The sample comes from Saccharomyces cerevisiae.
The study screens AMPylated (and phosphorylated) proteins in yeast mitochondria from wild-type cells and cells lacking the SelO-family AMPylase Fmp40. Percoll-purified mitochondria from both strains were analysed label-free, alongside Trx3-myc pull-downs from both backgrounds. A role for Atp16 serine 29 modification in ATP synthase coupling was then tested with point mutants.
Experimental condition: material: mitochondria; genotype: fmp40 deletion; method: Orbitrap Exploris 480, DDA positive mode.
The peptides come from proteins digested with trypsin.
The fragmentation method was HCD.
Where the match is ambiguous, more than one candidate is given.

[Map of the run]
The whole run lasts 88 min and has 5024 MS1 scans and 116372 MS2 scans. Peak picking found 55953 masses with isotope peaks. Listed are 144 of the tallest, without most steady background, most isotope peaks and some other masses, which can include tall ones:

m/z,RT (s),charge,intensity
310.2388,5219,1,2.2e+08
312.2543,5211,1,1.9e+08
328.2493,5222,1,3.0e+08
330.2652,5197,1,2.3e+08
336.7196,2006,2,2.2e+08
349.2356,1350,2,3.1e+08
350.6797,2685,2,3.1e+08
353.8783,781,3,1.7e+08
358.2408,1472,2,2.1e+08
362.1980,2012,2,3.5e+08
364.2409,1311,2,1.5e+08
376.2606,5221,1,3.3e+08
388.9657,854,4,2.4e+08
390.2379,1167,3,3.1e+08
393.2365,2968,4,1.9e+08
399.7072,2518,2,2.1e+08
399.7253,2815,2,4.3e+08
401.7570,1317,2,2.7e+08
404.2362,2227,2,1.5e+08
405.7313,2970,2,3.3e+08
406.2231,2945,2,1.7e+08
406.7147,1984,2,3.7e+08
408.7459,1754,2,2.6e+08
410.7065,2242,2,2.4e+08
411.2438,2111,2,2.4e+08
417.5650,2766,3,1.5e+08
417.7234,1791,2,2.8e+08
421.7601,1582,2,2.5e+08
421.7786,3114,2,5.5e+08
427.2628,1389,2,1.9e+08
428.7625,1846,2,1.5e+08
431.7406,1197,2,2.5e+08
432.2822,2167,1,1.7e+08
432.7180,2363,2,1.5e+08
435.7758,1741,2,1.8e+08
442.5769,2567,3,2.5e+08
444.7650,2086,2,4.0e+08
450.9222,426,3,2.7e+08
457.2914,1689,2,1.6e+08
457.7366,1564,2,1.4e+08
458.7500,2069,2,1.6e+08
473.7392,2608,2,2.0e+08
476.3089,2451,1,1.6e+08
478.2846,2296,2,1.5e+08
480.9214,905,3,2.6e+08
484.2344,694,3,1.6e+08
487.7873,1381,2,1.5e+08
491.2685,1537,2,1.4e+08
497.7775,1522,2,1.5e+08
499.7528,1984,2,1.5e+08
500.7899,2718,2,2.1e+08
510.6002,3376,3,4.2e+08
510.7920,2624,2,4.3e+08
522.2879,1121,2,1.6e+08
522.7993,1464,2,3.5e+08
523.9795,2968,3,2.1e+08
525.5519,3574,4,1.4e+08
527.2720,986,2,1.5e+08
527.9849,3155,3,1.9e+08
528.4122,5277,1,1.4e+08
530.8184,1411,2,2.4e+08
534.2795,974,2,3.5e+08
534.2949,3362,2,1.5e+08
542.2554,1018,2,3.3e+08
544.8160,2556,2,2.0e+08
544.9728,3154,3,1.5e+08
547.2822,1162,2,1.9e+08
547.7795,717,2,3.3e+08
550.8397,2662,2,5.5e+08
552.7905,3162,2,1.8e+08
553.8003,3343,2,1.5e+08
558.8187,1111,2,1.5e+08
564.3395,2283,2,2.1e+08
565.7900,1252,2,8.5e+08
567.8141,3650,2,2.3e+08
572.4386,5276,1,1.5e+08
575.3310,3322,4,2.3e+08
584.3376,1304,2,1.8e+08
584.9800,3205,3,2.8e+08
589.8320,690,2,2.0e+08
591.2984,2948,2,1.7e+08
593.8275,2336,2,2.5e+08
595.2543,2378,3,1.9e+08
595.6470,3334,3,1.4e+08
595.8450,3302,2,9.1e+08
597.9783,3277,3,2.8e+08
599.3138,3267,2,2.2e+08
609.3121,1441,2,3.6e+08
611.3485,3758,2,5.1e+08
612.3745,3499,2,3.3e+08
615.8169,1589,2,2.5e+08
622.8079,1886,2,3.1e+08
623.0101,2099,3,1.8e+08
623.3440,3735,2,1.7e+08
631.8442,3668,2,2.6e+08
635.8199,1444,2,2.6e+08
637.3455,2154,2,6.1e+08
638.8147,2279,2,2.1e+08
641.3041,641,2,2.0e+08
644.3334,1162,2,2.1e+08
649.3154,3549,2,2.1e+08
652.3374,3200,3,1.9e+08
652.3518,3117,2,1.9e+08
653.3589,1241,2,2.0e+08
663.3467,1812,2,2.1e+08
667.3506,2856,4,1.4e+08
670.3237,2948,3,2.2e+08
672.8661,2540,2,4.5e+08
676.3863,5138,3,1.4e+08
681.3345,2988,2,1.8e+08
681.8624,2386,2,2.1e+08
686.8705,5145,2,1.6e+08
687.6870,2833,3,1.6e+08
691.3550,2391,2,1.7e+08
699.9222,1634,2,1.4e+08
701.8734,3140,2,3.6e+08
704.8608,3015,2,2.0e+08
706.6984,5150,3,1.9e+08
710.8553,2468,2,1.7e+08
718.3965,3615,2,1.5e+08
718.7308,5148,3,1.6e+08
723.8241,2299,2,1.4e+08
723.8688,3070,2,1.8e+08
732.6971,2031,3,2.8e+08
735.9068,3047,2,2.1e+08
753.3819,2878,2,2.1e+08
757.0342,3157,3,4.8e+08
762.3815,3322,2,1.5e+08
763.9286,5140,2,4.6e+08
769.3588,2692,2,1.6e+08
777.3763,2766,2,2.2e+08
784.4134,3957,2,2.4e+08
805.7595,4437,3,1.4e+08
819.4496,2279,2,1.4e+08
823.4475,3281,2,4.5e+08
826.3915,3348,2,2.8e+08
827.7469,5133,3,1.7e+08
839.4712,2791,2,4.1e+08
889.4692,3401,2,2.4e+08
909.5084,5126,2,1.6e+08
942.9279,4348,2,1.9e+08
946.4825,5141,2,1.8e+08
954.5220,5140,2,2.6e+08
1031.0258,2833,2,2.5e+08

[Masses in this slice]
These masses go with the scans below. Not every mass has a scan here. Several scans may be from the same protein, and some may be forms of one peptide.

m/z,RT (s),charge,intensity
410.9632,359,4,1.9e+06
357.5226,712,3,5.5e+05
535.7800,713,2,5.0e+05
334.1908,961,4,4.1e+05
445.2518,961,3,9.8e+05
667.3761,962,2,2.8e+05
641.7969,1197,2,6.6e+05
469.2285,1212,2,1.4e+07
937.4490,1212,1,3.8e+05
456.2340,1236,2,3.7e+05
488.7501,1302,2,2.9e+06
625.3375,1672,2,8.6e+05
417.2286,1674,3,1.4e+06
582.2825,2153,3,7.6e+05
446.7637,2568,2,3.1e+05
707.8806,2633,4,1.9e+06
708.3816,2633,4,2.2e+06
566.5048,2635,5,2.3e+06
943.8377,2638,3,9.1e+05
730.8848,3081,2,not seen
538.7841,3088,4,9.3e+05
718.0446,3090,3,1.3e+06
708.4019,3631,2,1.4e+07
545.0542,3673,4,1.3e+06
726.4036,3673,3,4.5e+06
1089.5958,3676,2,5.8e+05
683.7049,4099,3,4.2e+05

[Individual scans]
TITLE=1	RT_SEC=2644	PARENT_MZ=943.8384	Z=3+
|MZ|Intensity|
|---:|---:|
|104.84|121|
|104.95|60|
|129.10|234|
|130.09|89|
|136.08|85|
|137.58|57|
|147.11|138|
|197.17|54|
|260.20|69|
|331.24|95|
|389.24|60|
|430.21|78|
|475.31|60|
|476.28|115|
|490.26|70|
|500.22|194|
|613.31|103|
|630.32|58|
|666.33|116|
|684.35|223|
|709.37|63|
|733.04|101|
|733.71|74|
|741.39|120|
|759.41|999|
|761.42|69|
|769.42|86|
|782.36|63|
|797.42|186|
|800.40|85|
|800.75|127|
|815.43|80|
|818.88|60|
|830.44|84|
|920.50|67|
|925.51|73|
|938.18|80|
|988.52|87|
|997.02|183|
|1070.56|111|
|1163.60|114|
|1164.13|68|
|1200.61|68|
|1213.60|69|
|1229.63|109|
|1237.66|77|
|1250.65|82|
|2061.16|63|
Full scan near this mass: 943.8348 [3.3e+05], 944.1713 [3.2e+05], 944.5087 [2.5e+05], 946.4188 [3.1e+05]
First choice: KINFSVFPGHQGGPHNHTIGAMAVALK isolated at M+1 (confidence 60%) or anything else (confidence 40%)
From: Serine hydroxymethyltransferase, mitochondrial (SHM1, P37292), if the peptide is right
Fragment annotation: 129.10 [y1-H2O+]; 130.09 [y1-NH3+]; 147.11 [y1+]; 260.20 [y2+]; 331.24 [y3+]; 988.52 [y20-NH3++]; 997.02 [y20++]; 1070.56 [y21++]; 1163.60 [y23++]; 1237.66 [b11-H2O+]

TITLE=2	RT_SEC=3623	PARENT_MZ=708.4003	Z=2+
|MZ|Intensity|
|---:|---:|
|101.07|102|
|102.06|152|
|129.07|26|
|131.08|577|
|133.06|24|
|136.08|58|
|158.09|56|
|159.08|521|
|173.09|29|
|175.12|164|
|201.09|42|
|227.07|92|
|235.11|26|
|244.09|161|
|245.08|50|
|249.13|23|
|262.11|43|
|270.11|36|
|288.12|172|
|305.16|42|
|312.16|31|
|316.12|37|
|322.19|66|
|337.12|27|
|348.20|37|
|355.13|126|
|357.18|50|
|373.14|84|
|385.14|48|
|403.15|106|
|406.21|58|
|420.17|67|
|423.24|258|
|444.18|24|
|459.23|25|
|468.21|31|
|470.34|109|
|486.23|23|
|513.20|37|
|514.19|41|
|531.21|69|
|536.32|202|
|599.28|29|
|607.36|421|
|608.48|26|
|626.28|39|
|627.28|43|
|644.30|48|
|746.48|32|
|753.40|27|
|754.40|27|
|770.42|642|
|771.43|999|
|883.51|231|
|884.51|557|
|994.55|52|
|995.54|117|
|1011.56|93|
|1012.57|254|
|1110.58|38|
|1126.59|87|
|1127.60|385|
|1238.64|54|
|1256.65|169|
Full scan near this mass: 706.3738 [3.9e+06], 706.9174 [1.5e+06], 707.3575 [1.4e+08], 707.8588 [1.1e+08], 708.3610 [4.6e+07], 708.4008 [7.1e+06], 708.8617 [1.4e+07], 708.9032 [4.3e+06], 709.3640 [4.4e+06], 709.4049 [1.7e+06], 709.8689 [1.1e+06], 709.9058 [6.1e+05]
First choice: TALHLSM(ox)LIPFR isolated at M+1 (confidence 35%) or anything else (confidence 65%)
From: RING-type E3 ubiquitin transferase (HRD1, A6ZNJ3), if the peptide is right
Fragment annotation: 158.09 [y1-NH3+]; 173.09 [b2+]; 175.12 [y1+]; 305.16 [y2-NH3+]; 322.19 [y2+]; 423.24 [b4+]; 536.32 [b5+]

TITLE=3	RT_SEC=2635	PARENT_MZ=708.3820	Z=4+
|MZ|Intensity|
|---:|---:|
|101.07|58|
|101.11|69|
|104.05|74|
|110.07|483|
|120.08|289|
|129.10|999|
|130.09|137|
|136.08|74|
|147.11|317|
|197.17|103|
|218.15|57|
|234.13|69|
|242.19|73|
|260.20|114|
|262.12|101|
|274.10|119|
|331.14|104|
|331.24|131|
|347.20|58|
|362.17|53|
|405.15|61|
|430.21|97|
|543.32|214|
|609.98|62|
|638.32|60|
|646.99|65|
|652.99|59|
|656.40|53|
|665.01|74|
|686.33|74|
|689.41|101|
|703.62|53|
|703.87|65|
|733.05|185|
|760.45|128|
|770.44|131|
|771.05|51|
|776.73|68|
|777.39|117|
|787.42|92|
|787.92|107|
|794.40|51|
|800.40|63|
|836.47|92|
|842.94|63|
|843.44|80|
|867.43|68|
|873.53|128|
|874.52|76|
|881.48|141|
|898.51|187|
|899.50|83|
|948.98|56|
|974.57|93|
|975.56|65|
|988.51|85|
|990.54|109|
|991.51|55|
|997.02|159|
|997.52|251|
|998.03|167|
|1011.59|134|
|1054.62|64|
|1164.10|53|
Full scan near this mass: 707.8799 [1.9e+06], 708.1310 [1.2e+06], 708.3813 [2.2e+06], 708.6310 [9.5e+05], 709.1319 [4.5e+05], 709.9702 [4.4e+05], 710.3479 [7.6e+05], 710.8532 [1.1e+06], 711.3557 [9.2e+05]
First choice: KINFSVFPGHQGGPHNHTIGAMAVALK isolated at M+2 (confidence 85%) or KINFSVFPGHQGGPHN(deam)HTIGAMAVALK isolated at M+1 (confidence 5%) or KINFSVFPGHQ(deam)GGPHNHTIGAMAVALK isolated at M+1 (confidence 5%)
From: Serine hydroxymethyltransferase, mitochondrial (SHM1, P37292)
Fragment annotation under the best match: 101.07 [imm. Q]; 101.11 [a1+]; 104.05 [imm. M]; 110.07 [imm. H]; 120.08 [imm. F]; 129.10 [y1-H2O+]; 130.09 [y1-NH3+]; 147.11 [y1+]; 234.13 [int NF-CO]; 242.19 [b2+]; 260.20 [y2+]; 262.12 [int NF]; 331.24 [y3+]; 665.01 [y20+++]; 689.41 [b6+]; 703.62 [precursor-NH3++++]; 703.87 [precursor-NH3++++ 13C]; 733.05 [b21+++]; 760.45 [y8+]; 776.73 [b22+++]; 787.42 [y16++]; 787.92 [y16++ 13C]; 800.40 [b23+++]; 836.47 [b7+]; 842.94 [y17-NH3++]; 843.44 [y17-NH3++ 13C]; 873.53 [y9+]; 974.57 [y10+]; 988.51 [y20-NH3++]; 990.54 [b9+]; 997.02 [y20++]

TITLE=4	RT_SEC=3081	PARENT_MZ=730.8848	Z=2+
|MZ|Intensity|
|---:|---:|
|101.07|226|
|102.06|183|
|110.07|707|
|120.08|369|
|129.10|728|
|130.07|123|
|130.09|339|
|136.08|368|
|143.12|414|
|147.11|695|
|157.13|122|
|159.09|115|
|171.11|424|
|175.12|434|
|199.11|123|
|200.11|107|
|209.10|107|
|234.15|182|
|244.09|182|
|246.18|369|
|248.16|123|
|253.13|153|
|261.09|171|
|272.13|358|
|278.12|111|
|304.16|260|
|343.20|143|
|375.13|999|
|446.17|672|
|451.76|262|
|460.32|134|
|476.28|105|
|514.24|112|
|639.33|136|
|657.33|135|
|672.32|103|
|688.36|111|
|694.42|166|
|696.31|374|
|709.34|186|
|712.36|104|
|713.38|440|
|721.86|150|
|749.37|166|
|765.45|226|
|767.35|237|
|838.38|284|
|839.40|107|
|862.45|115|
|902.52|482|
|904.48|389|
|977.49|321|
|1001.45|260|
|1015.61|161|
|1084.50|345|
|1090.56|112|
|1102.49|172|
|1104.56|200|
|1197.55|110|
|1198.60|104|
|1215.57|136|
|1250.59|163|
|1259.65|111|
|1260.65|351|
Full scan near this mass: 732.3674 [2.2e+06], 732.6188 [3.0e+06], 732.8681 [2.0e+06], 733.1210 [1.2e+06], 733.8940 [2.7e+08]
First choice: VGDVIDLGTDIDTK (confidence 99%)
From: Factor arrest protein 10 (FAR10, Q06001)
Fragment annotation: 129.10 [a2+]; 130.09 [y1-NH3+]; 147.11 [y1+]; 248.16 [y2+]; 272.13 [b3+]; 476.28 [y4+]; 749.37 [y7+]; 862.45 [y8+]; 977.49 [y9+]; 1090.56 [y10+]

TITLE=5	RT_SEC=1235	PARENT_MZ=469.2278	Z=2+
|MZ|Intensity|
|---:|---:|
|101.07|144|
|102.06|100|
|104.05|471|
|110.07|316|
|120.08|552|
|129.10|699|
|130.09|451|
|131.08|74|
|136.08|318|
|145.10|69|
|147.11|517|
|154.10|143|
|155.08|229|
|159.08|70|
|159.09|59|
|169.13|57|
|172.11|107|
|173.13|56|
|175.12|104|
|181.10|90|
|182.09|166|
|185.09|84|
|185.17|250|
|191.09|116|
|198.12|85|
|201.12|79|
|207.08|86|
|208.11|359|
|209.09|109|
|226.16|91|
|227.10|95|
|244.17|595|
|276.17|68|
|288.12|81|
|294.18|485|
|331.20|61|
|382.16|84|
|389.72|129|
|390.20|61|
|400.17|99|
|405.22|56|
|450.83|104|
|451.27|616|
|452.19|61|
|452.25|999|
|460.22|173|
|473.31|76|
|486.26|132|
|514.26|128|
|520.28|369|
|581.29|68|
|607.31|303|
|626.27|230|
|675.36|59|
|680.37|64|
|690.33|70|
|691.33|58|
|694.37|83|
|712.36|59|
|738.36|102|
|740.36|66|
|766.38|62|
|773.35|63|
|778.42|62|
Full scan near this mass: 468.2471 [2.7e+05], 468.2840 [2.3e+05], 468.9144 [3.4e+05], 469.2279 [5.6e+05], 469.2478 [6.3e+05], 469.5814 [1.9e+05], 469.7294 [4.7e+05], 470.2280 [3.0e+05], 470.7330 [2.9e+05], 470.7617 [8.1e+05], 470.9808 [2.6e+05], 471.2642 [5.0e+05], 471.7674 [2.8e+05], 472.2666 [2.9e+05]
First choice: QAMSPEFK (confidence 99%)
From: Serine hydroxymethyltransferase, mitochondrial (SHM1, P37292)
Fragment annotation: 101.07 [a1+]; 102.06 [imm. E]; 104.05 [imm. M]; 120.08 [imm. F]; 129.10 [y1-H2O+]; 130.09 [y1-NH3+]; 147.11 [y1+]; 172.11 [a2+]; 182.09 [b2-H2O+]; 276.17 [y2-H2O+]; 294.18 [y2+]; 400.17 [b4-H2O+]; 460.22 [precursor-H2O++]; 520.28 [y4+]; 607.31 [y5+]; 626.27 [b6-H2O+]; 738.36 [y6+]

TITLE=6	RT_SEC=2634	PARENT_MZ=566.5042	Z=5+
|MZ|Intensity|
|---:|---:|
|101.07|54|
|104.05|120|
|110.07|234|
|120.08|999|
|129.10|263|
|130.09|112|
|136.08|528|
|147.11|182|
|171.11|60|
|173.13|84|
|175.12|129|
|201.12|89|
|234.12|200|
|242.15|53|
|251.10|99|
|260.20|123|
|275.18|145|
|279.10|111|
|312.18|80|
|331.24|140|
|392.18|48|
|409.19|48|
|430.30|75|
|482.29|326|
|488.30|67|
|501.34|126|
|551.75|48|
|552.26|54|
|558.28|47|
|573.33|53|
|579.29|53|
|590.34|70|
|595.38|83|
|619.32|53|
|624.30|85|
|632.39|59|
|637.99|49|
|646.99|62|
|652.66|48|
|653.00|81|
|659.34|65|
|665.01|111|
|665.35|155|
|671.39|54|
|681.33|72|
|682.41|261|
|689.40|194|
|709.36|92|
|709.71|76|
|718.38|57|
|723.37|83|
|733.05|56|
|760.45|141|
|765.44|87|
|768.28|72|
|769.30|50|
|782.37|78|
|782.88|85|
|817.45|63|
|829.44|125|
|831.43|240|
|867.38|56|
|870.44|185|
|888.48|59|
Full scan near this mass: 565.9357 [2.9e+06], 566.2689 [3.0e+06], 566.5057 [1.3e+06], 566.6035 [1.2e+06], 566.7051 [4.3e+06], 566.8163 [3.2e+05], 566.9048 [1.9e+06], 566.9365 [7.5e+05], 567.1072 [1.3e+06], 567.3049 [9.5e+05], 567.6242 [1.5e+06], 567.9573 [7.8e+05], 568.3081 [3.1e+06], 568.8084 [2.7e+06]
First choice: KINFSVFPGHQGGPHNHTIGAMAVALK (confidence 90%)
From: Serine hydroxymethyltransferase, mitochondrial (SHM1, P37292)
Fragment annotation: 101.07 [imm. Q]; 104.05 [imm. M]; 110.07 [imm. H]; 120.08 [imm. F]; 129.10 [y1-H2O+]; 130.09 [y1-NH3+]; 147.11 [y1+]; 242.15 [int IGA]; 260.20 [y2+]; 331.24 [y3+]; 430.30 [y4+]; 501.34 [y5+]; 590.34 [b5+]; 619.32 [b11-H2O++]; 632.39 [y6+]; 652.66 [b18+++]; 653.00 [b18+++ 13C]; 665.01 [y20+++]; 665.35 [y20+++ 13C]; 671.39 [b6-H2O+]; 689.40 [b6+]; 709.36 [b20+++]; 733.05 [b21+++]; 760.45 [y8+]
Another precursor seems to contribute: YDLM(ox)NDVM(ox)SLGIHR/3 at m/z 565.93, with 175.12 [y1+]; 279.10 [b2+]; 312.18 [y2+]; 392.18 [b3+]; 482.29 [y4+]; 595.38 [y5+]; 682.41 [y6+]; 829.44 [y7+]

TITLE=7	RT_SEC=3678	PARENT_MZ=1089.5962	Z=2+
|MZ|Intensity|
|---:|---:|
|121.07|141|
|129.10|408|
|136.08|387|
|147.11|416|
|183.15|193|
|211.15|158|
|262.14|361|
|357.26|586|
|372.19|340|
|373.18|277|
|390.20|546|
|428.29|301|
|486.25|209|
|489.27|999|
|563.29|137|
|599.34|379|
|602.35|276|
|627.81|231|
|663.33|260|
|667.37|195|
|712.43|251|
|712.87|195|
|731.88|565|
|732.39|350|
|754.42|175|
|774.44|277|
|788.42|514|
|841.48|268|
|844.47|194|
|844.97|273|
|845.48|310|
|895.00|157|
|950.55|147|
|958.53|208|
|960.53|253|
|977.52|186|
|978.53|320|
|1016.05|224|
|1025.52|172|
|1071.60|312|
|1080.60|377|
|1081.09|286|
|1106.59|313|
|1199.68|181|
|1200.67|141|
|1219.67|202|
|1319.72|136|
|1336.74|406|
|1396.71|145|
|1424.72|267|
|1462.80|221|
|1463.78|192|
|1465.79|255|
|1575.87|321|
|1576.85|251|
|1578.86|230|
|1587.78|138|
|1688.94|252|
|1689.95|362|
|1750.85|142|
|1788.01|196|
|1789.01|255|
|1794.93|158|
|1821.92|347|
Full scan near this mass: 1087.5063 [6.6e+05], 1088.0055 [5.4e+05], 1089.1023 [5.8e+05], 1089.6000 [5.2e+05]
First choice: KEVEILEHQLNELIVQDK isolated at M+1 (confidence 99%)
From: Inner membrane assembly complex subunit 17 (INA17, Q02888)
Fragment annotation: 129.10 [y1-H2O+]; 147.11 [y1+]; 262.14 [y2+]; 372.19 [y3-H2O+]; 373.18 [y3-NH3+]; 390.20 [y3+]; 486.25 [b4+]; 489.27 [y4+]; 599.34 [b5+]; 602.35 [y5+]; 667.37 [b11++]; 712.43 [b6+]; 731.88 [b12++]; 788.42 [b13++]; 841.48 [b7+]; 844.47 [y7+]; 844.97 [b14++]; 845.48 [b14++ 13C]; 958.53 [y8+]; 960.53 [y16++]; 978.53 [b8+]; 1016.05 [b17++]; 1071.60 [y9+]; 1080.60 [precursor-NH3++]; 1106.59 [b9+]; 1199.68 [y10+]; 1219.67 [b10+]; 1319.72 [y11-NH3+]; 1336.74 [y11+]; 1465.79 [y12+]; 1575.87 [b13+]; 1578.86 [y13+]; 1688.94 [b14+]; 1689.95 [b14+ 13C]; 1788.01 [b15+]; 1789.01 [b15+ 13C]

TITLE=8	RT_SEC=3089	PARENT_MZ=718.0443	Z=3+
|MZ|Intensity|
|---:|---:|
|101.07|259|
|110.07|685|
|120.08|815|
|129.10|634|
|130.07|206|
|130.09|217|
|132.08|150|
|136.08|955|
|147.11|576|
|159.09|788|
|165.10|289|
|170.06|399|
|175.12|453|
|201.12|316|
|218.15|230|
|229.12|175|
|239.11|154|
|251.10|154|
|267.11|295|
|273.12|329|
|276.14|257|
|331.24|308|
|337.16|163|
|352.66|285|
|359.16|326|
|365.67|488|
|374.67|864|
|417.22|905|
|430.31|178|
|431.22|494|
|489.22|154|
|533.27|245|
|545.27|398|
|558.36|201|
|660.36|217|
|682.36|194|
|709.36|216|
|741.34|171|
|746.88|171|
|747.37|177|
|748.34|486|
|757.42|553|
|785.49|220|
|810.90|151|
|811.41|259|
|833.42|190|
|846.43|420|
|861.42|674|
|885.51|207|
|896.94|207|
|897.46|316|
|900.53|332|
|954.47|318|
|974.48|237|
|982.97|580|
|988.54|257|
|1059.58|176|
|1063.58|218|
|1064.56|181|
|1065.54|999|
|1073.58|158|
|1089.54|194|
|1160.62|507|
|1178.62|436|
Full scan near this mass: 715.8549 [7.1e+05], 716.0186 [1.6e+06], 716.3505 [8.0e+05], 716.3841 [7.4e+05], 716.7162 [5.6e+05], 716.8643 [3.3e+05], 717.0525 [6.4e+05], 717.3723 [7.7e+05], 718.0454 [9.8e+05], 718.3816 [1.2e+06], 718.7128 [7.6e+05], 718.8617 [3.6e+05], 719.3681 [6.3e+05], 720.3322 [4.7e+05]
First choice: HVDHTTGLIDYDNLQVLAK (confidence 99%)
From: Serine hydroxymethyltransferase, mitochondrial (SHM1, P37292)
Fragment annotation: 101.07 [imm. Q]; 110.07 [imm. H]; 129.10 [y1-H2O+]; 130.09 [y1-NH3+]; 136.08 [imm. Y]; 147.11 [y1+]; 201.12 [y2-NH3+]; 218.15 [y2+]; 331.24 [y3+]; 337.16 [b6-H2O++]; 365.67 [b7-H2O++]; 374.67 [b7++]; 430.31 [y4+]; 431.22 [b8++]; 489.22 [b4+]; 545.27 [b10++]; 558.36 [y5+]; 741.34 [b13++]; 748.34 [b7+]; 785.49 [y7+]; 861.42 [b8+]; 900.53 [y8+]; 1063.58 [y9+]; 1089.54 [b10+]; 1178.62 [y10+]

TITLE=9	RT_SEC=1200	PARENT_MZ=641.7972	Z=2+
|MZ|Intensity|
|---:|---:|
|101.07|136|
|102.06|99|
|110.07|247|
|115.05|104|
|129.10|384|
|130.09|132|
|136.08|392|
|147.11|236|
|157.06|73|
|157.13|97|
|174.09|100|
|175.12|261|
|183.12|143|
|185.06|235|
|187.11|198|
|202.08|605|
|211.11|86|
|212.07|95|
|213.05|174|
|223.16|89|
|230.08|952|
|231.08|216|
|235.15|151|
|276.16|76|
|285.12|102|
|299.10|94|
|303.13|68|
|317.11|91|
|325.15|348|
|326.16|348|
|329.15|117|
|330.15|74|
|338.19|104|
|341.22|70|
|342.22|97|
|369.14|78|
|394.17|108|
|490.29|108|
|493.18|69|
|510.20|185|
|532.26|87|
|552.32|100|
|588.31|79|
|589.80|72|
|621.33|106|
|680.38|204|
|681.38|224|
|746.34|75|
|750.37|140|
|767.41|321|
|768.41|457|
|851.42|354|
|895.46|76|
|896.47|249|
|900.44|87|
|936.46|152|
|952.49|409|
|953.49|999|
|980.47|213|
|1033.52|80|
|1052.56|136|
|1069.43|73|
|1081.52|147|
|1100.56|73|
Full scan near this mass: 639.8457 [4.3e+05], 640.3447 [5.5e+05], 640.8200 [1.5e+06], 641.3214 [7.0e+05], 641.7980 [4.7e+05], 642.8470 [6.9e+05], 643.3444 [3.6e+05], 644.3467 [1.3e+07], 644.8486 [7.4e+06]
First choice: SNTETEMTLEK (confidence 99%)
From: tRNA-splicing endonuclease subunit SEN2 (SEN2, P16658)
Fragment annotation: 102.06 [imm. E]; 129.10 [y1-H2O+]; 130.09 [y1-NH3+]; 147.11 [y1+]; 174.09 [a2+]; 185.06 [b2-NH3+]; 202.08 [b2+]; 276.16 [y2+]; 285.12 [b3-H2O+]; 303.13 [b3+]; 490.29 [y4+]; 532.26 [y9-H2O++]; 621.33 [y5+]; 750.37 [y6+]; 851.42 [y7+]; 980.47 [y8+]; 1081.52 [y9+]

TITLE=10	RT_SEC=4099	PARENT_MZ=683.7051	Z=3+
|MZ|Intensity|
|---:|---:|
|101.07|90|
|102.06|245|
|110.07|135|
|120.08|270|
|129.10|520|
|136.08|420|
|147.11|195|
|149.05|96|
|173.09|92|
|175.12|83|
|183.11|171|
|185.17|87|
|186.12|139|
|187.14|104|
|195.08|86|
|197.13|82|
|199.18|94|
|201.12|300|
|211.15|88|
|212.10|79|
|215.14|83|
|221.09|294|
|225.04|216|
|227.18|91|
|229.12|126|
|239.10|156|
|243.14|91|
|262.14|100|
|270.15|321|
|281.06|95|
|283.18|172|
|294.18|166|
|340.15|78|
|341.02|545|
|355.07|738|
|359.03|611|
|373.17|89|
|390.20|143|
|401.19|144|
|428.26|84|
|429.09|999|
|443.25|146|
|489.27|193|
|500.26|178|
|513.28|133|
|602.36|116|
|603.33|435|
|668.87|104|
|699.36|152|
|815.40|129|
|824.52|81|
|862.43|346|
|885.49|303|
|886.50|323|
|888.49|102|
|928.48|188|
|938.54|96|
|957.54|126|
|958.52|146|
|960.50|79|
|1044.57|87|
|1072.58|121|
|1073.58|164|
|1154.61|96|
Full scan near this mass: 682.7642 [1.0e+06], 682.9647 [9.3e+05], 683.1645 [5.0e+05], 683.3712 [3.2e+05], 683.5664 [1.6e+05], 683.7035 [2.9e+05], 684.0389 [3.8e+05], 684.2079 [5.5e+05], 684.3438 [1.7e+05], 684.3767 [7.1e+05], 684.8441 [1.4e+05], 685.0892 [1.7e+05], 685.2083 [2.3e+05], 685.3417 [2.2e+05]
First choice: EVEILEHQLNELIVQDK (confidence 99%)
From: Inner membrane assembly complex subunit 17 (INA17, Q02888)
Fragment annotation: 101.07 [imm. Q]; 102.06 [a1+]; 110.07 [imm. H]; 129.10 [y1-H2O+]; 147.11 [y1+]; 201.12 [a2+]; 229.12 [b2+]; 262.14 [y2+]; 340.15 [b3-H2O+]; 373.17 [y3-NH3+]; 390.20 [y3+]; 489.27 [y4+]; 602.36 [y5+]; 668.87 [y11++]; 958.52 [y8+]; 960.50 [b8-H2O+]; 1073.58 [b9-H2O+]

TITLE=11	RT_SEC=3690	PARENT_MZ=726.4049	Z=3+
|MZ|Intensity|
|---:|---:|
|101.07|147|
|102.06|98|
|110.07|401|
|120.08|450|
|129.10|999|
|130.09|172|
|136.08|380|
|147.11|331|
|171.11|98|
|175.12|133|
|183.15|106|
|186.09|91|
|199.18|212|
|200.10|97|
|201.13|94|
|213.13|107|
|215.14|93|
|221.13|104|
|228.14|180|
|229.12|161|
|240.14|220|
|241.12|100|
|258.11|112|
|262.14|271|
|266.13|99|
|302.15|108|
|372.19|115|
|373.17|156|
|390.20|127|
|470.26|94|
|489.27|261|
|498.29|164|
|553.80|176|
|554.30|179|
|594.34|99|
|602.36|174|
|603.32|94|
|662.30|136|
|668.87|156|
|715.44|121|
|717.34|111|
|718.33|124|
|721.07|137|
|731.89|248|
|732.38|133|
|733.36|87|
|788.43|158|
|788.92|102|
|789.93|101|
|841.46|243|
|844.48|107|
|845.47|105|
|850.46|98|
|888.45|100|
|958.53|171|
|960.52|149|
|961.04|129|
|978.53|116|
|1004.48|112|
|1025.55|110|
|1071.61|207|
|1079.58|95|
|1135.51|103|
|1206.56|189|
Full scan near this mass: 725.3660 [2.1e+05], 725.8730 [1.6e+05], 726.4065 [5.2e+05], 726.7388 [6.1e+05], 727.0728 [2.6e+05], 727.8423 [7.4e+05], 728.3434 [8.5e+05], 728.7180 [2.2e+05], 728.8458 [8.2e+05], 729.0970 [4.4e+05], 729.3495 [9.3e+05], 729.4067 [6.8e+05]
Relative to scan 10, this peptide measures about 128.10 Da heavier. The peaks in common include that scan's y1+, y2+, y3+, y4+, y5+, y8+ and y11++.
First choice: KEVEILEHQLNELIVQDK (confidence 99%)
From: Inner membrane assembly complex subunit 17 (INA17, Q02888)
Fragment annotation: 101.07 [imm. Q]; 102.06 [imm. E]; 110.07 [imm. H]; 129.10 [y1-H2O+]; 130.09 [y1-NH3+]; 147.11 [y1+]; 201.13 [int EV-CO]; 228.14 [int LN]; 229.12 [int EV]; 240.14 [b2-H2O+]; 241.12 [b2-NH3+]; 262.14 [y2+]; 266.13 [int HQ]; 372.19 [y3-H2O+]; 373.17 [y3-NH3+]; 390.20 [y3+]; 489.27 [y4+]; 553.80 [b9++]; 554.30 [b9++ 13C]; 602.36 [y5+]; 668.87 [y11++]; 715.44 [y6+]; 731.89 [b12++]; 788.43 [b13++]; 789.93 [y13++]; 844.48 [y7+]; 958.53 [y8+]; 960.52 [y16++]; 978.53 [b8+]; 1071.61 [y9+]

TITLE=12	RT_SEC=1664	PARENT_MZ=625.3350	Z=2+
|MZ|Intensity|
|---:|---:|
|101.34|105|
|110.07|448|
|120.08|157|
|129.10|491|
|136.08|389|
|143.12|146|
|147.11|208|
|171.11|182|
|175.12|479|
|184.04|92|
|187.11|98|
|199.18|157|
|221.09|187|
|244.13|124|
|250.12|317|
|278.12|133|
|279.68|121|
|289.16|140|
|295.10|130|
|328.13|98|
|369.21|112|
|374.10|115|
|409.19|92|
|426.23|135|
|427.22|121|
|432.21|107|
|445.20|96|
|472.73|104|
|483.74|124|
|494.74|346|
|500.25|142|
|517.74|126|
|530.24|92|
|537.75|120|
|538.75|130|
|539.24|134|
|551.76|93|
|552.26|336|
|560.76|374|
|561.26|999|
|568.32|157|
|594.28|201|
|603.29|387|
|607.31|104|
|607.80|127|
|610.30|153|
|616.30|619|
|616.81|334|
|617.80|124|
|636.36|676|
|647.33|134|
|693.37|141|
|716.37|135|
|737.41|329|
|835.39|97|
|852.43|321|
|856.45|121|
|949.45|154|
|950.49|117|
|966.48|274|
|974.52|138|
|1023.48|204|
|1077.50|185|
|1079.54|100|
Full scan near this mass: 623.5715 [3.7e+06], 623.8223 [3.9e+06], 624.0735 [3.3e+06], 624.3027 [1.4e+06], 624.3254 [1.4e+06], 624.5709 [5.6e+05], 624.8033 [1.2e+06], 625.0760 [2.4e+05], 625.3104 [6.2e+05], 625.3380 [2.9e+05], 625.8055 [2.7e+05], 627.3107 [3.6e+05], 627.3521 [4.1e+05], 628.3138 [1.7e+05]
First choice: LGLNDTPLHNR (confidence 90%)
From: tRNA-splicing endonuclease subunit SEN2 (SEN2, P16658)
Fragment annotation: 110.07 [imm. H]; 143.12 [a2+]; 171.11 [b2+]; 175.12 [y1+]; 289.16 [y2+]; 369.21 [y6++]; 409.19 [y3-NH3+]; 426.23 [y3+]; 427.22 [int DTPL]; 483.74 [y8++]; 636.36 [y5+]; 737.41 [y6+]; 852.43 [y7+]; 949.45 [y8-NH3+]; 966.48 [y8+]

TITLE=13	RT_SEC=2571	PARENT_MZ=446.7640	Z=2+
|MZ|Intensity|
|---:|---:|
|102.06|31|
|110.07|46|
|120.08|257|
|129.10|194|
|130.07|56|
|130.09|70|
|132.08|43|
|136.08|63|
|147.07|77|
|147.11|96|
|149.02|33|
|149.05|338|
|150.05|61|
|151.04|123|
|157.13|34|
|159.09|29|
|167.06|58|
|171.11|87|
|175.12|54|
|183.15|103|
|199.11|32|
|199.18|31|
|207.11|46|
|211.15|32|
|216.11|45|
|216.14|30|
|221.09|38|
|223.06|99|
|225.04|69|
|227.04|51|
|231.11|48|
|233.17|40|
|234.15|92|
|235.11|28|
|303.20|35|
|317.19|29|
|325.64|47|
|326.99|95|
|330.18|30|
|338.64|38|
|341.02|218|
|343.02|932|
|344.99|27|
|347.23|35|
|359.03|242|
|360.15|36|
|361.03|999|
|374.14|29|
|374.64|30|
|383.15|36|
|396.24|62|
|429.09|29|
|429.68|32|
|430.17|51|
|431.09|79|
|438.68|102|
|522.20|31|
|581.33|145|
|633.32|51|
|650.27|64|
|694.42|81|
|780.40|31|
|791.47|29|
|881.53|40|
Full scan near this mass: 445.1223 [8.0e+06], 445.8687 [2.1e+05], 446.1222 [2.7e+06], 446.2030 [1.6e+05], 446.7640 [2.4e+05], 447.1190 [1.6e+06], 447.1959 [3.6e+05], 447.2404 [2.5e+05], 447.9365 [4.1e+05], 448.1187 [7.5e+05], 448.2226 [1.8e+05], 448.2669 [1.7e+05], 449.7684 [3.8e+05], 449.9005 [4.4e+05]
First choice: TPISFISK (confidence 90%)
From: Serine hydroxymethyltransferase, mitochondrial (SHM1, P37292)
Fragment annotation: 120.08 [imm. F]; 129.10 [y1-H2O+]; 130.09 [y1-NH3+]; 147.11 [y1+]; 171.11 [a2+]; 199.11 [b2+]; 216.14 [y2-H2O+]; 234.15 [y2+]; 347.23 [y3+]; 396.24 [y7++]; 581.33 [y5+]; 694.42 [y6+]; 791.47 [y7+]

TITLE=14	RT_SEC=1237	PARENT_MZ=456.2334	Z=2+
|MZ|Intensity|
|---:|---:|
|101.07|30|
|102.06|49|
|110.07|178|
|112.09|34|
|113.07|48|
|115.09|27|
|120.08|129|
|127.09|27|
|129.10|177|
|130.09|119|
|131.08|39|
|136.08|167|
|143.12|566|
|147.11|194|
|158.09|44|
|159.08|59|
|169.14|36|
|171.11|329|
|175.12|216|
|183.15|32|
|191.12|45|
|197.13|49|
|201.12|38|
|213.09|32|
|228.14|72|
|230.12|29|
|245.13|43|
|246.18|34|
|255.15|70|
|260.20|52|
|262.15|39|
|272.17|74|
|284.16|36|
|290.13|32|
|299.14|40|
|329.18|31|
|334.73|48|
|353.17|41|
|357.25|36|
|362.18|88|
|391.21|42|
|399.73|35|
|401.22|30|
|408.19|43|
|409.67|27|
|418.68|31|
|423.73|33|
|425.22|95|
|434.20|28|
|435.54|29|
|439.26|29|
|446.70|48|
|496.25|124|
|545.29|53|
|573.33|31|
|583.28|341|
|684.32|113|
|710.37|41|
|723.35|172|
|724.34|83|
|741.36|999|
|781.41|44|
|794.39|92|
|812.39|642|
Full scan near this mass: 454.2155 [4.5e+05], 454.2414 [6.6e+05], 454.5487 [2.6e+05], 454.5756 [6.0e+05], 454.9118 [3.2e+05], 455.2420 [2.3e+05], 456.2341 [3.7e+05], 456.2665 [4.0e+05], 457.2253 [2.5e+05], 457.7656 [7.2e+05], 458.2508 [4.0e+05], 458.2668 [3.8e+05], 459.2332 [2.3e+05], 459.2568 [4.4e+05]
First choice: VAGTSAYSR (confidence 99%)
From: Serine hydroxymethyltransferase, mitochondrial (SHM1, P37292)
Fragment annotation: 112.09 [imm. R-NH3]; 131.08 [int GT-CO]; 136.08 [imm. Y]; 143.12 [a2+]; 158.09 [y1-NH3+]; 159.08 [int GT]; 171.11 [b2+]; 175.12 [y1+]; 228.14 [b3+]; 230.12 [int AGT]; 245.13 [y2-NH3+]; 262.15 [y2+]; 329.18 [b4+]; 362.18 [y7-H2O++]; 408.19 [y3-NH3+]; 425.22 [y3+]; 496.25 [y4+]; 583.28 [y5+]; 684.32 [y6+]; 723.35 [y7-H2O+]; 741.36 [y7+]; 794.39 [y8-H2O+]; 812.39 [y8+]

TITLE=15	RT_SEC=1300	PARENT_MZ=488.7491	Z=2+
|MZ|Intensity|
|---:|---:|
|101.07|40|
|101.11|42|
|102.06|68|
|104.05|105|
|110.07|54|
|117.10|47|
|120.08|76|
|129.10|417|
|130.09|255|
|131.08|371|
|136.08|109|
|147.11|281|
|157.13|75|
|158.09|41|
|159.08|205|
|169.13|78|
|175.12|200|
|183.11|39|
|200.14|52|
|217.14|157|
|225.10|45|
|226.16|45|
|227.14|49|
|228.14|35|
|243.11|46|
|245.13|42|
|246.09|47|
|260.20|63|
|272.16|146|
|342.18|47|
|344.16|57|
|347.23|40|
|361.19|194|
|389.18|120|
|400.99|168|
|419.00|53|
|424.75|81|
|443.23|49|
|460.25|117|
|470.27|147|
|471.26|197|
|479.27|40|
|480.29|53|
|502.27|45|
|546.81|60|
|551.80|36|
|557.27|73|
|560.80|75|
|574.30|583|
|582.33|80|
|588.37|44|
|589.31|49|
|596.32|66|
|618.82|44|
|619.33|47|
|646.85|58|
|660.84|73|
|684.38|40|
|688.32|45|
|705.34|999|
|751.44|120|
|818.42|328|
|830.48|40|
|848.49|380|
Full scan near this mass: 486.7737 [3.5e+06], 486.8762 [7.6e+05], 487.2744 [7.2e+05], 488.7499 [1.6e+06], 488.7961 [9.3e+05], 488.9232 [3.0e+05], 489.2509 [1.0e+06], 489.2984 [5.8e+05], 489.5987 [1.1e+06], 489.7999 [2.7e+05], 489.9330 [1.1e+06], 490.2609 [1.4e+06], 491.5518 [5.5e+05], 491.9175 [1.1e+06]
First choice: SAIMNVGER (confidence 99%)
From: Serine hydroxymethyltransferase, mitochondrial (SHM1, P37292)
Fragment annotation: 102.06 [imm. E]; 104.05 [imm. M]; 131.08 [a2+]; 158.09 [y1-NH3+]; 159.08 [b2+]; 175.12 [y1+]; 217.14 [int IM-CO]; 245.13 [int IM]; 246.09 [int MN]; 272.16 [b3+]; 344.16 [y3-NH3+]; 361.19 [y3+]; 443.23 [y4-NH3+]; 460.25 [y4+]; 557.27 [y5-NH3+]; 574.30 [y5+]; 688.32 [y6-NH3+]; 705.34 [y6+]; 818.42 [y7+]

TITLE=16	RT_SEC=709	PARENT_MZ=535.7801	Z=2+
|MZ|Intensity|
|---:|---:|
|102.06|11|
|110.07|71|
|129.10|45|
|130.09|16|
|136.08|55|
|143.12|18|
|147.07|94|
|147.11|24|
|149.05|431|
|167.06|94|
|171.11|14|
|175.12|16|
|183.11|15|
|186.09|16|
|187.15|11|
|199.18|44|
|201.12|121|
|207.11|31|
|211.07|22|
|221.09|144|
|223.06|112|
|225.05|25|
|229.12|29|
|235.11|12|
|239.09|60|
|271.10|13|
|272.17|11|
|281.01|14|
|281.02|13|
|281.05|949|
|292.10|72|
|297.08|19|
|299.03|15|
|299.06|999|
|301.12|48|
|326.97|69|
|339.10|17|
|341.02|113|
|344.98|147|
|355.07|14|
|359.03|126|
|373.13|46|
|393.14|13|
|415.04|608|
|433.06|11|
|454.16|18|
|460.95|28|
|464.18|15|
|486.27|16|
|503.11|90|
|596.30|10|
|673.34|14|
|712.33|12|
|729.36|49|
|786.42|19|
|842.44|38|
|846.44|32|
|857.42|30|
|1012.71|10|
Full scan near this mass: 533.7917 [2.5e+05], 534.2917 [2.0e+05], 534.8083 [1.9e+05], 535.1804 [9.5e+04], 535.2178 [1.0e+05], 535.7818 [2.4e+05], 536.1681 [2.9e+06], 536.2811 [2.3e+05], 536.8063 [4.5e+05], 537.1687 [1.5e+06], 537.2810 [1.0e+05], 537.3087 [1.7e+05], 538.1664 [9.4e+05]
First choice: DLINEHTTK (confidence 90%)
From: Inner membrane assembly complex subunit 17 (INA17, Q02888)
Fragment annotation: 102.06 [imm. E]; 110.07 [imm. H]; 129.10 [y1-H2O+]; 130.09 [y1-NH3+]; 147.11 [y1+]; 201.12 [a2+]; 229.12 [b2+]; 486.27 [y4+]; 712.33 [y6-NH3+]; 729.36 [y6+]; 842.44 [y7+]

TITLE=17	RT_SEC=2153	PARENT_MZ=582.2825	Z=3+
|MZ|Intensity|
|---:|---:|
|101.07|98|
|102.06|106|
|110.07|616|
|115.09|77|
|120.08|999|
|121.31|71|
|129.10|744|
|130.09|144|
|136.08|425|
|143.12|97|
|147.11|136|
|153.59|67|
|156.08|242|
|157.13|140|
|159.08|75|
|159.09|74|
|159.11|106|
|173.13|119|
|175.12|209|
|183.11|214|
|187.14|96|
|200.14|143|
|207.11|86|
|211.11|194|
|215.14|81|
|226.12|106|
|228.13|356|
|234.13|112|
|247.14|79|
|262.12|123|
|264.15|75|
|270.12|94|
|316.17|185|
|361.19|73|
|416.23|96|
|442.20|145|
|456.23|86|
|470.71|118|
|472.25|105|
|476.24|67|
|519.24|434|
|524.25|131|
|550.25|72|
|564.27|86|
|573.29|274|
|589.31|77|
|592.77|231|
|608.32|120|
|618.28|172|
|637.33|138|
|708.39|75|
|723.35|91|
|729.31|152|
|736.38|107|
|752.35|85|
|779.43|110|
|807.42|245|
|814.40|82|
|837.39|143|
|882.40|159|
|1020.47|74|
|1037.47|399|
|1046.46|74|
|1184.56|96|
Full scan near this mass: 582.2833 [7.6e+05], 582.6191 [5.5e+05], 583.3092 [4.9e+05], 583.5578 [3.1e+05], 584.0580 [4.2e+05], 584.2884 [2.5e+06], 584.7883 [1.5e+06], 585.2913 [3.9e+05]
First choice: INFSVFPGHQGGPHNH (confidence 99%)
From: Serine hydroxymethyltransferase, mitochondrial (SHM1, P37292) (or a close relative)
Fragment annotation: 101.07 [imm. Q]; 110.07 [imm. H]; 120.08 [imm. F]; 156.08 [y1+]; 200.14 [a2+]; 211.11 [b2-NH3+]; 228.13 [b2+]; 234.13 [int NF-CO]; 262.12 [int NF]; 270.12 [y2+]; 442.20 [y8++]; 470.71 [y9++]; 519.24 [y10++]; 592.77 [y11++]; 618.28 [y6+]; 729.31 [y7-NH3+]; 1020.47 [y10-NH3+]; 1037.47 [y10+]; 1184.56 [y11+]

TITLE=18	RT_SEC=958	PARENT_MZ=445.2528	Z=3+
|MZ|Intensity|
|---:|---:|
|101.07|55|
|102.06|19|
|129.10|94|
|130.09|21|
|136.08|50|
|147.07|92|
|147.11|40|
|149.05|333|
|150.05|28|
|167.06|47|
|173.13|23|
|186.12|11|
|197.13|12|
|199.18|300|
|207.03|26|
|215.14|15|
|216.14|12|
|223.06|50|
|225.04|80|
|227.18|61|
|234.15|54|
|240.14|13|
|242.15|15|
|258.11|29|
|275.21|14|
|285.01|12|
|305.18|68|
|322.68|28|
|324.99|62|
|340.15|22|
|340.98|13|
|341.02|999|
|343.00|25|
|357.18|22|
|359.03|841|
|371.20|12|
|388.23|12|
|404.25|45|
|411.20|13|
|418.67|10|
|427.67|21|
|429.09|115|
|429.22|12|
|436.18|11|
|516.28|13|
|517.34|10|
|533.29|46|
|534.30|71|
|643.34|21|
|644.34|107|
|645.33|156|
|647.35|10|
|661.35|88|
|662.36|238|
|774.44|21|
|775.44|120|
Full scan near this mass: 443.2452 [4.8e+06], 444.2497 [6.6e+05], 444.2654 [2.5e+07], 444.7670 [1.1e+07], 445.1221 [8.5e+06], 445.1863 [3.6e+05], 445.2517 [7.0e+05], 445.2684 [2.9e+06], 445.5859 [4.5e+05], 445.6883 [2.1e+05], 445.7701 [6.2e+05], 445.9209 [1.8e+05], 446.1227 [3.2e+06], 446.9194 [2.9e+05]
First choice: GKEIPYELEKK (confidence 90%)
From: Serine hydroxymethyltransferase, mitochondrial (SHM1, P37292)
Fragment annotation: 102.06 [imm. E]; 129.10 [y1-H2O+]; 130.09 [y1-NH3+]; 136.08 [imm. Y]; 147.11 [y1+]; 186.12 [b2+]; 275.21 [y2+]; 404.25 [y3+]; 517.34 [y4+]

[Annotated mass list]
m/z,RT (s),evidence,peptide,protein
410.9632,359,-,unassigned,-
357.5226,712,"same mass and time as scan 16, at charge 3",DLINEHTTK,INA17
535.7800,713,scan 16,DLINEHTTK,INA17
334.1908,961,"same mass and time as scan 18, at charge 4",GKEIPYELEKK,SHM1
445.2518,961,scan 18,GKEIPYELEKK,SHM1
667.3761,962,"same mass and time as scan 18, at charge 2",GKEIPYELEKK,SHM1
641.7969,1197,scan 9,SNTETEMTLEK,SEN2
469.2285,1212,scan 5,QAMSPEFK,SHM1
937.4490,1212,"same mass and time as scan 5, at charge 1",QAMSPEFK,SHM1
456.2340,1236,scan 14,VAGTSAYSR,SHM1
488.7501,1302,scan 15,SAIMNVGER,SHM1
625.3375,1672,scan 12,LGLNDTPLHNR,SEN2
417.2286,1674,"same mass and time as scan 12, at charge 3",LGLNDTPLHNR,SEN2
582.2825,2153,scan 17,INFSVFPGHQGGPHNH,SHM1 (or a close relative)
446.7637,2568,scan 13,TPISFISK,SHM1
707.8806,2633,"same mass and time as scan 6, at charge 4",KINFSVFPGHQGGPHNHTIGAMAVALK,SHM1
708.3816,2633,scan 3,KINFSVFPGHQGGPHNHTIGAMAVALK isolated at M+2,SHM1
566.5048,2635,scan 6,KINFSVFPGHQGGPHNHTIGAMAVALK,SHM1
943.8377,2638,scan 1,KINFSVFPGHQGGPHNHTIGAMAVALK isolated at M+1 (uncertain),"SHM1, if the peptide is right"
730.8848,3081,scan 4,VGDVIDLGTDIDTK,FAR10
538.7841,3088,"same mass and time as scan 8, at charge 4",HVDHTTGLIDYDNLQVLAK,SHM1
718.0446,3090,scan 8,HVDHTTGLIDYDNLQVLAK,SHM1
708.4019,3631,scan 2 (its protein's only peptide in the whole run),TALHLSM(ox)LIPFR isolated at M+1 (only a guess),"HRD1, if the peptide is right (rests on one peptide)"
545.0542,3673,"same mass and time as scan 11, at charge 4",KEVEILEHQLNELIVQDK,INA17
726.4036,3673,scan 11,KEVEILEHQLNELIVQDK,INA17
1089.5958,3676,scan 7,KEVEILEHQLNELIVQDK isolated at M+1,INA17
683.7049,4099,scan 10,EVEILEHQLNELIVQDK,INA17

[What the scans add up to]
- Scans 3, 5, 6, 8, 13, 14, 15, 17 and 18: 8 peptides of Serine hydroxymethyltransferase, mitochondrial (SHM1, P37292). These scans cover residues 136-144, 166-173, 181-199, 207-215 and 288-332 of its 490 residues. 1 of the peptides could also come from a close relative. Scan 1 may belong here too.
- Scans 7, 10, 11 and 16: 3 peptides of Inner membrane assembly complex subunit 17 (INA17, Q02888). These scans cover residues 68-76 and 140-157 of its 182 residues.
- Scans 9 and 12: 2 peptides of tRNA-splicing endonuclease subunit SEN2 (SEN2, P16658). These scans cover residues 101-111 and 116-126 of its 377 residues.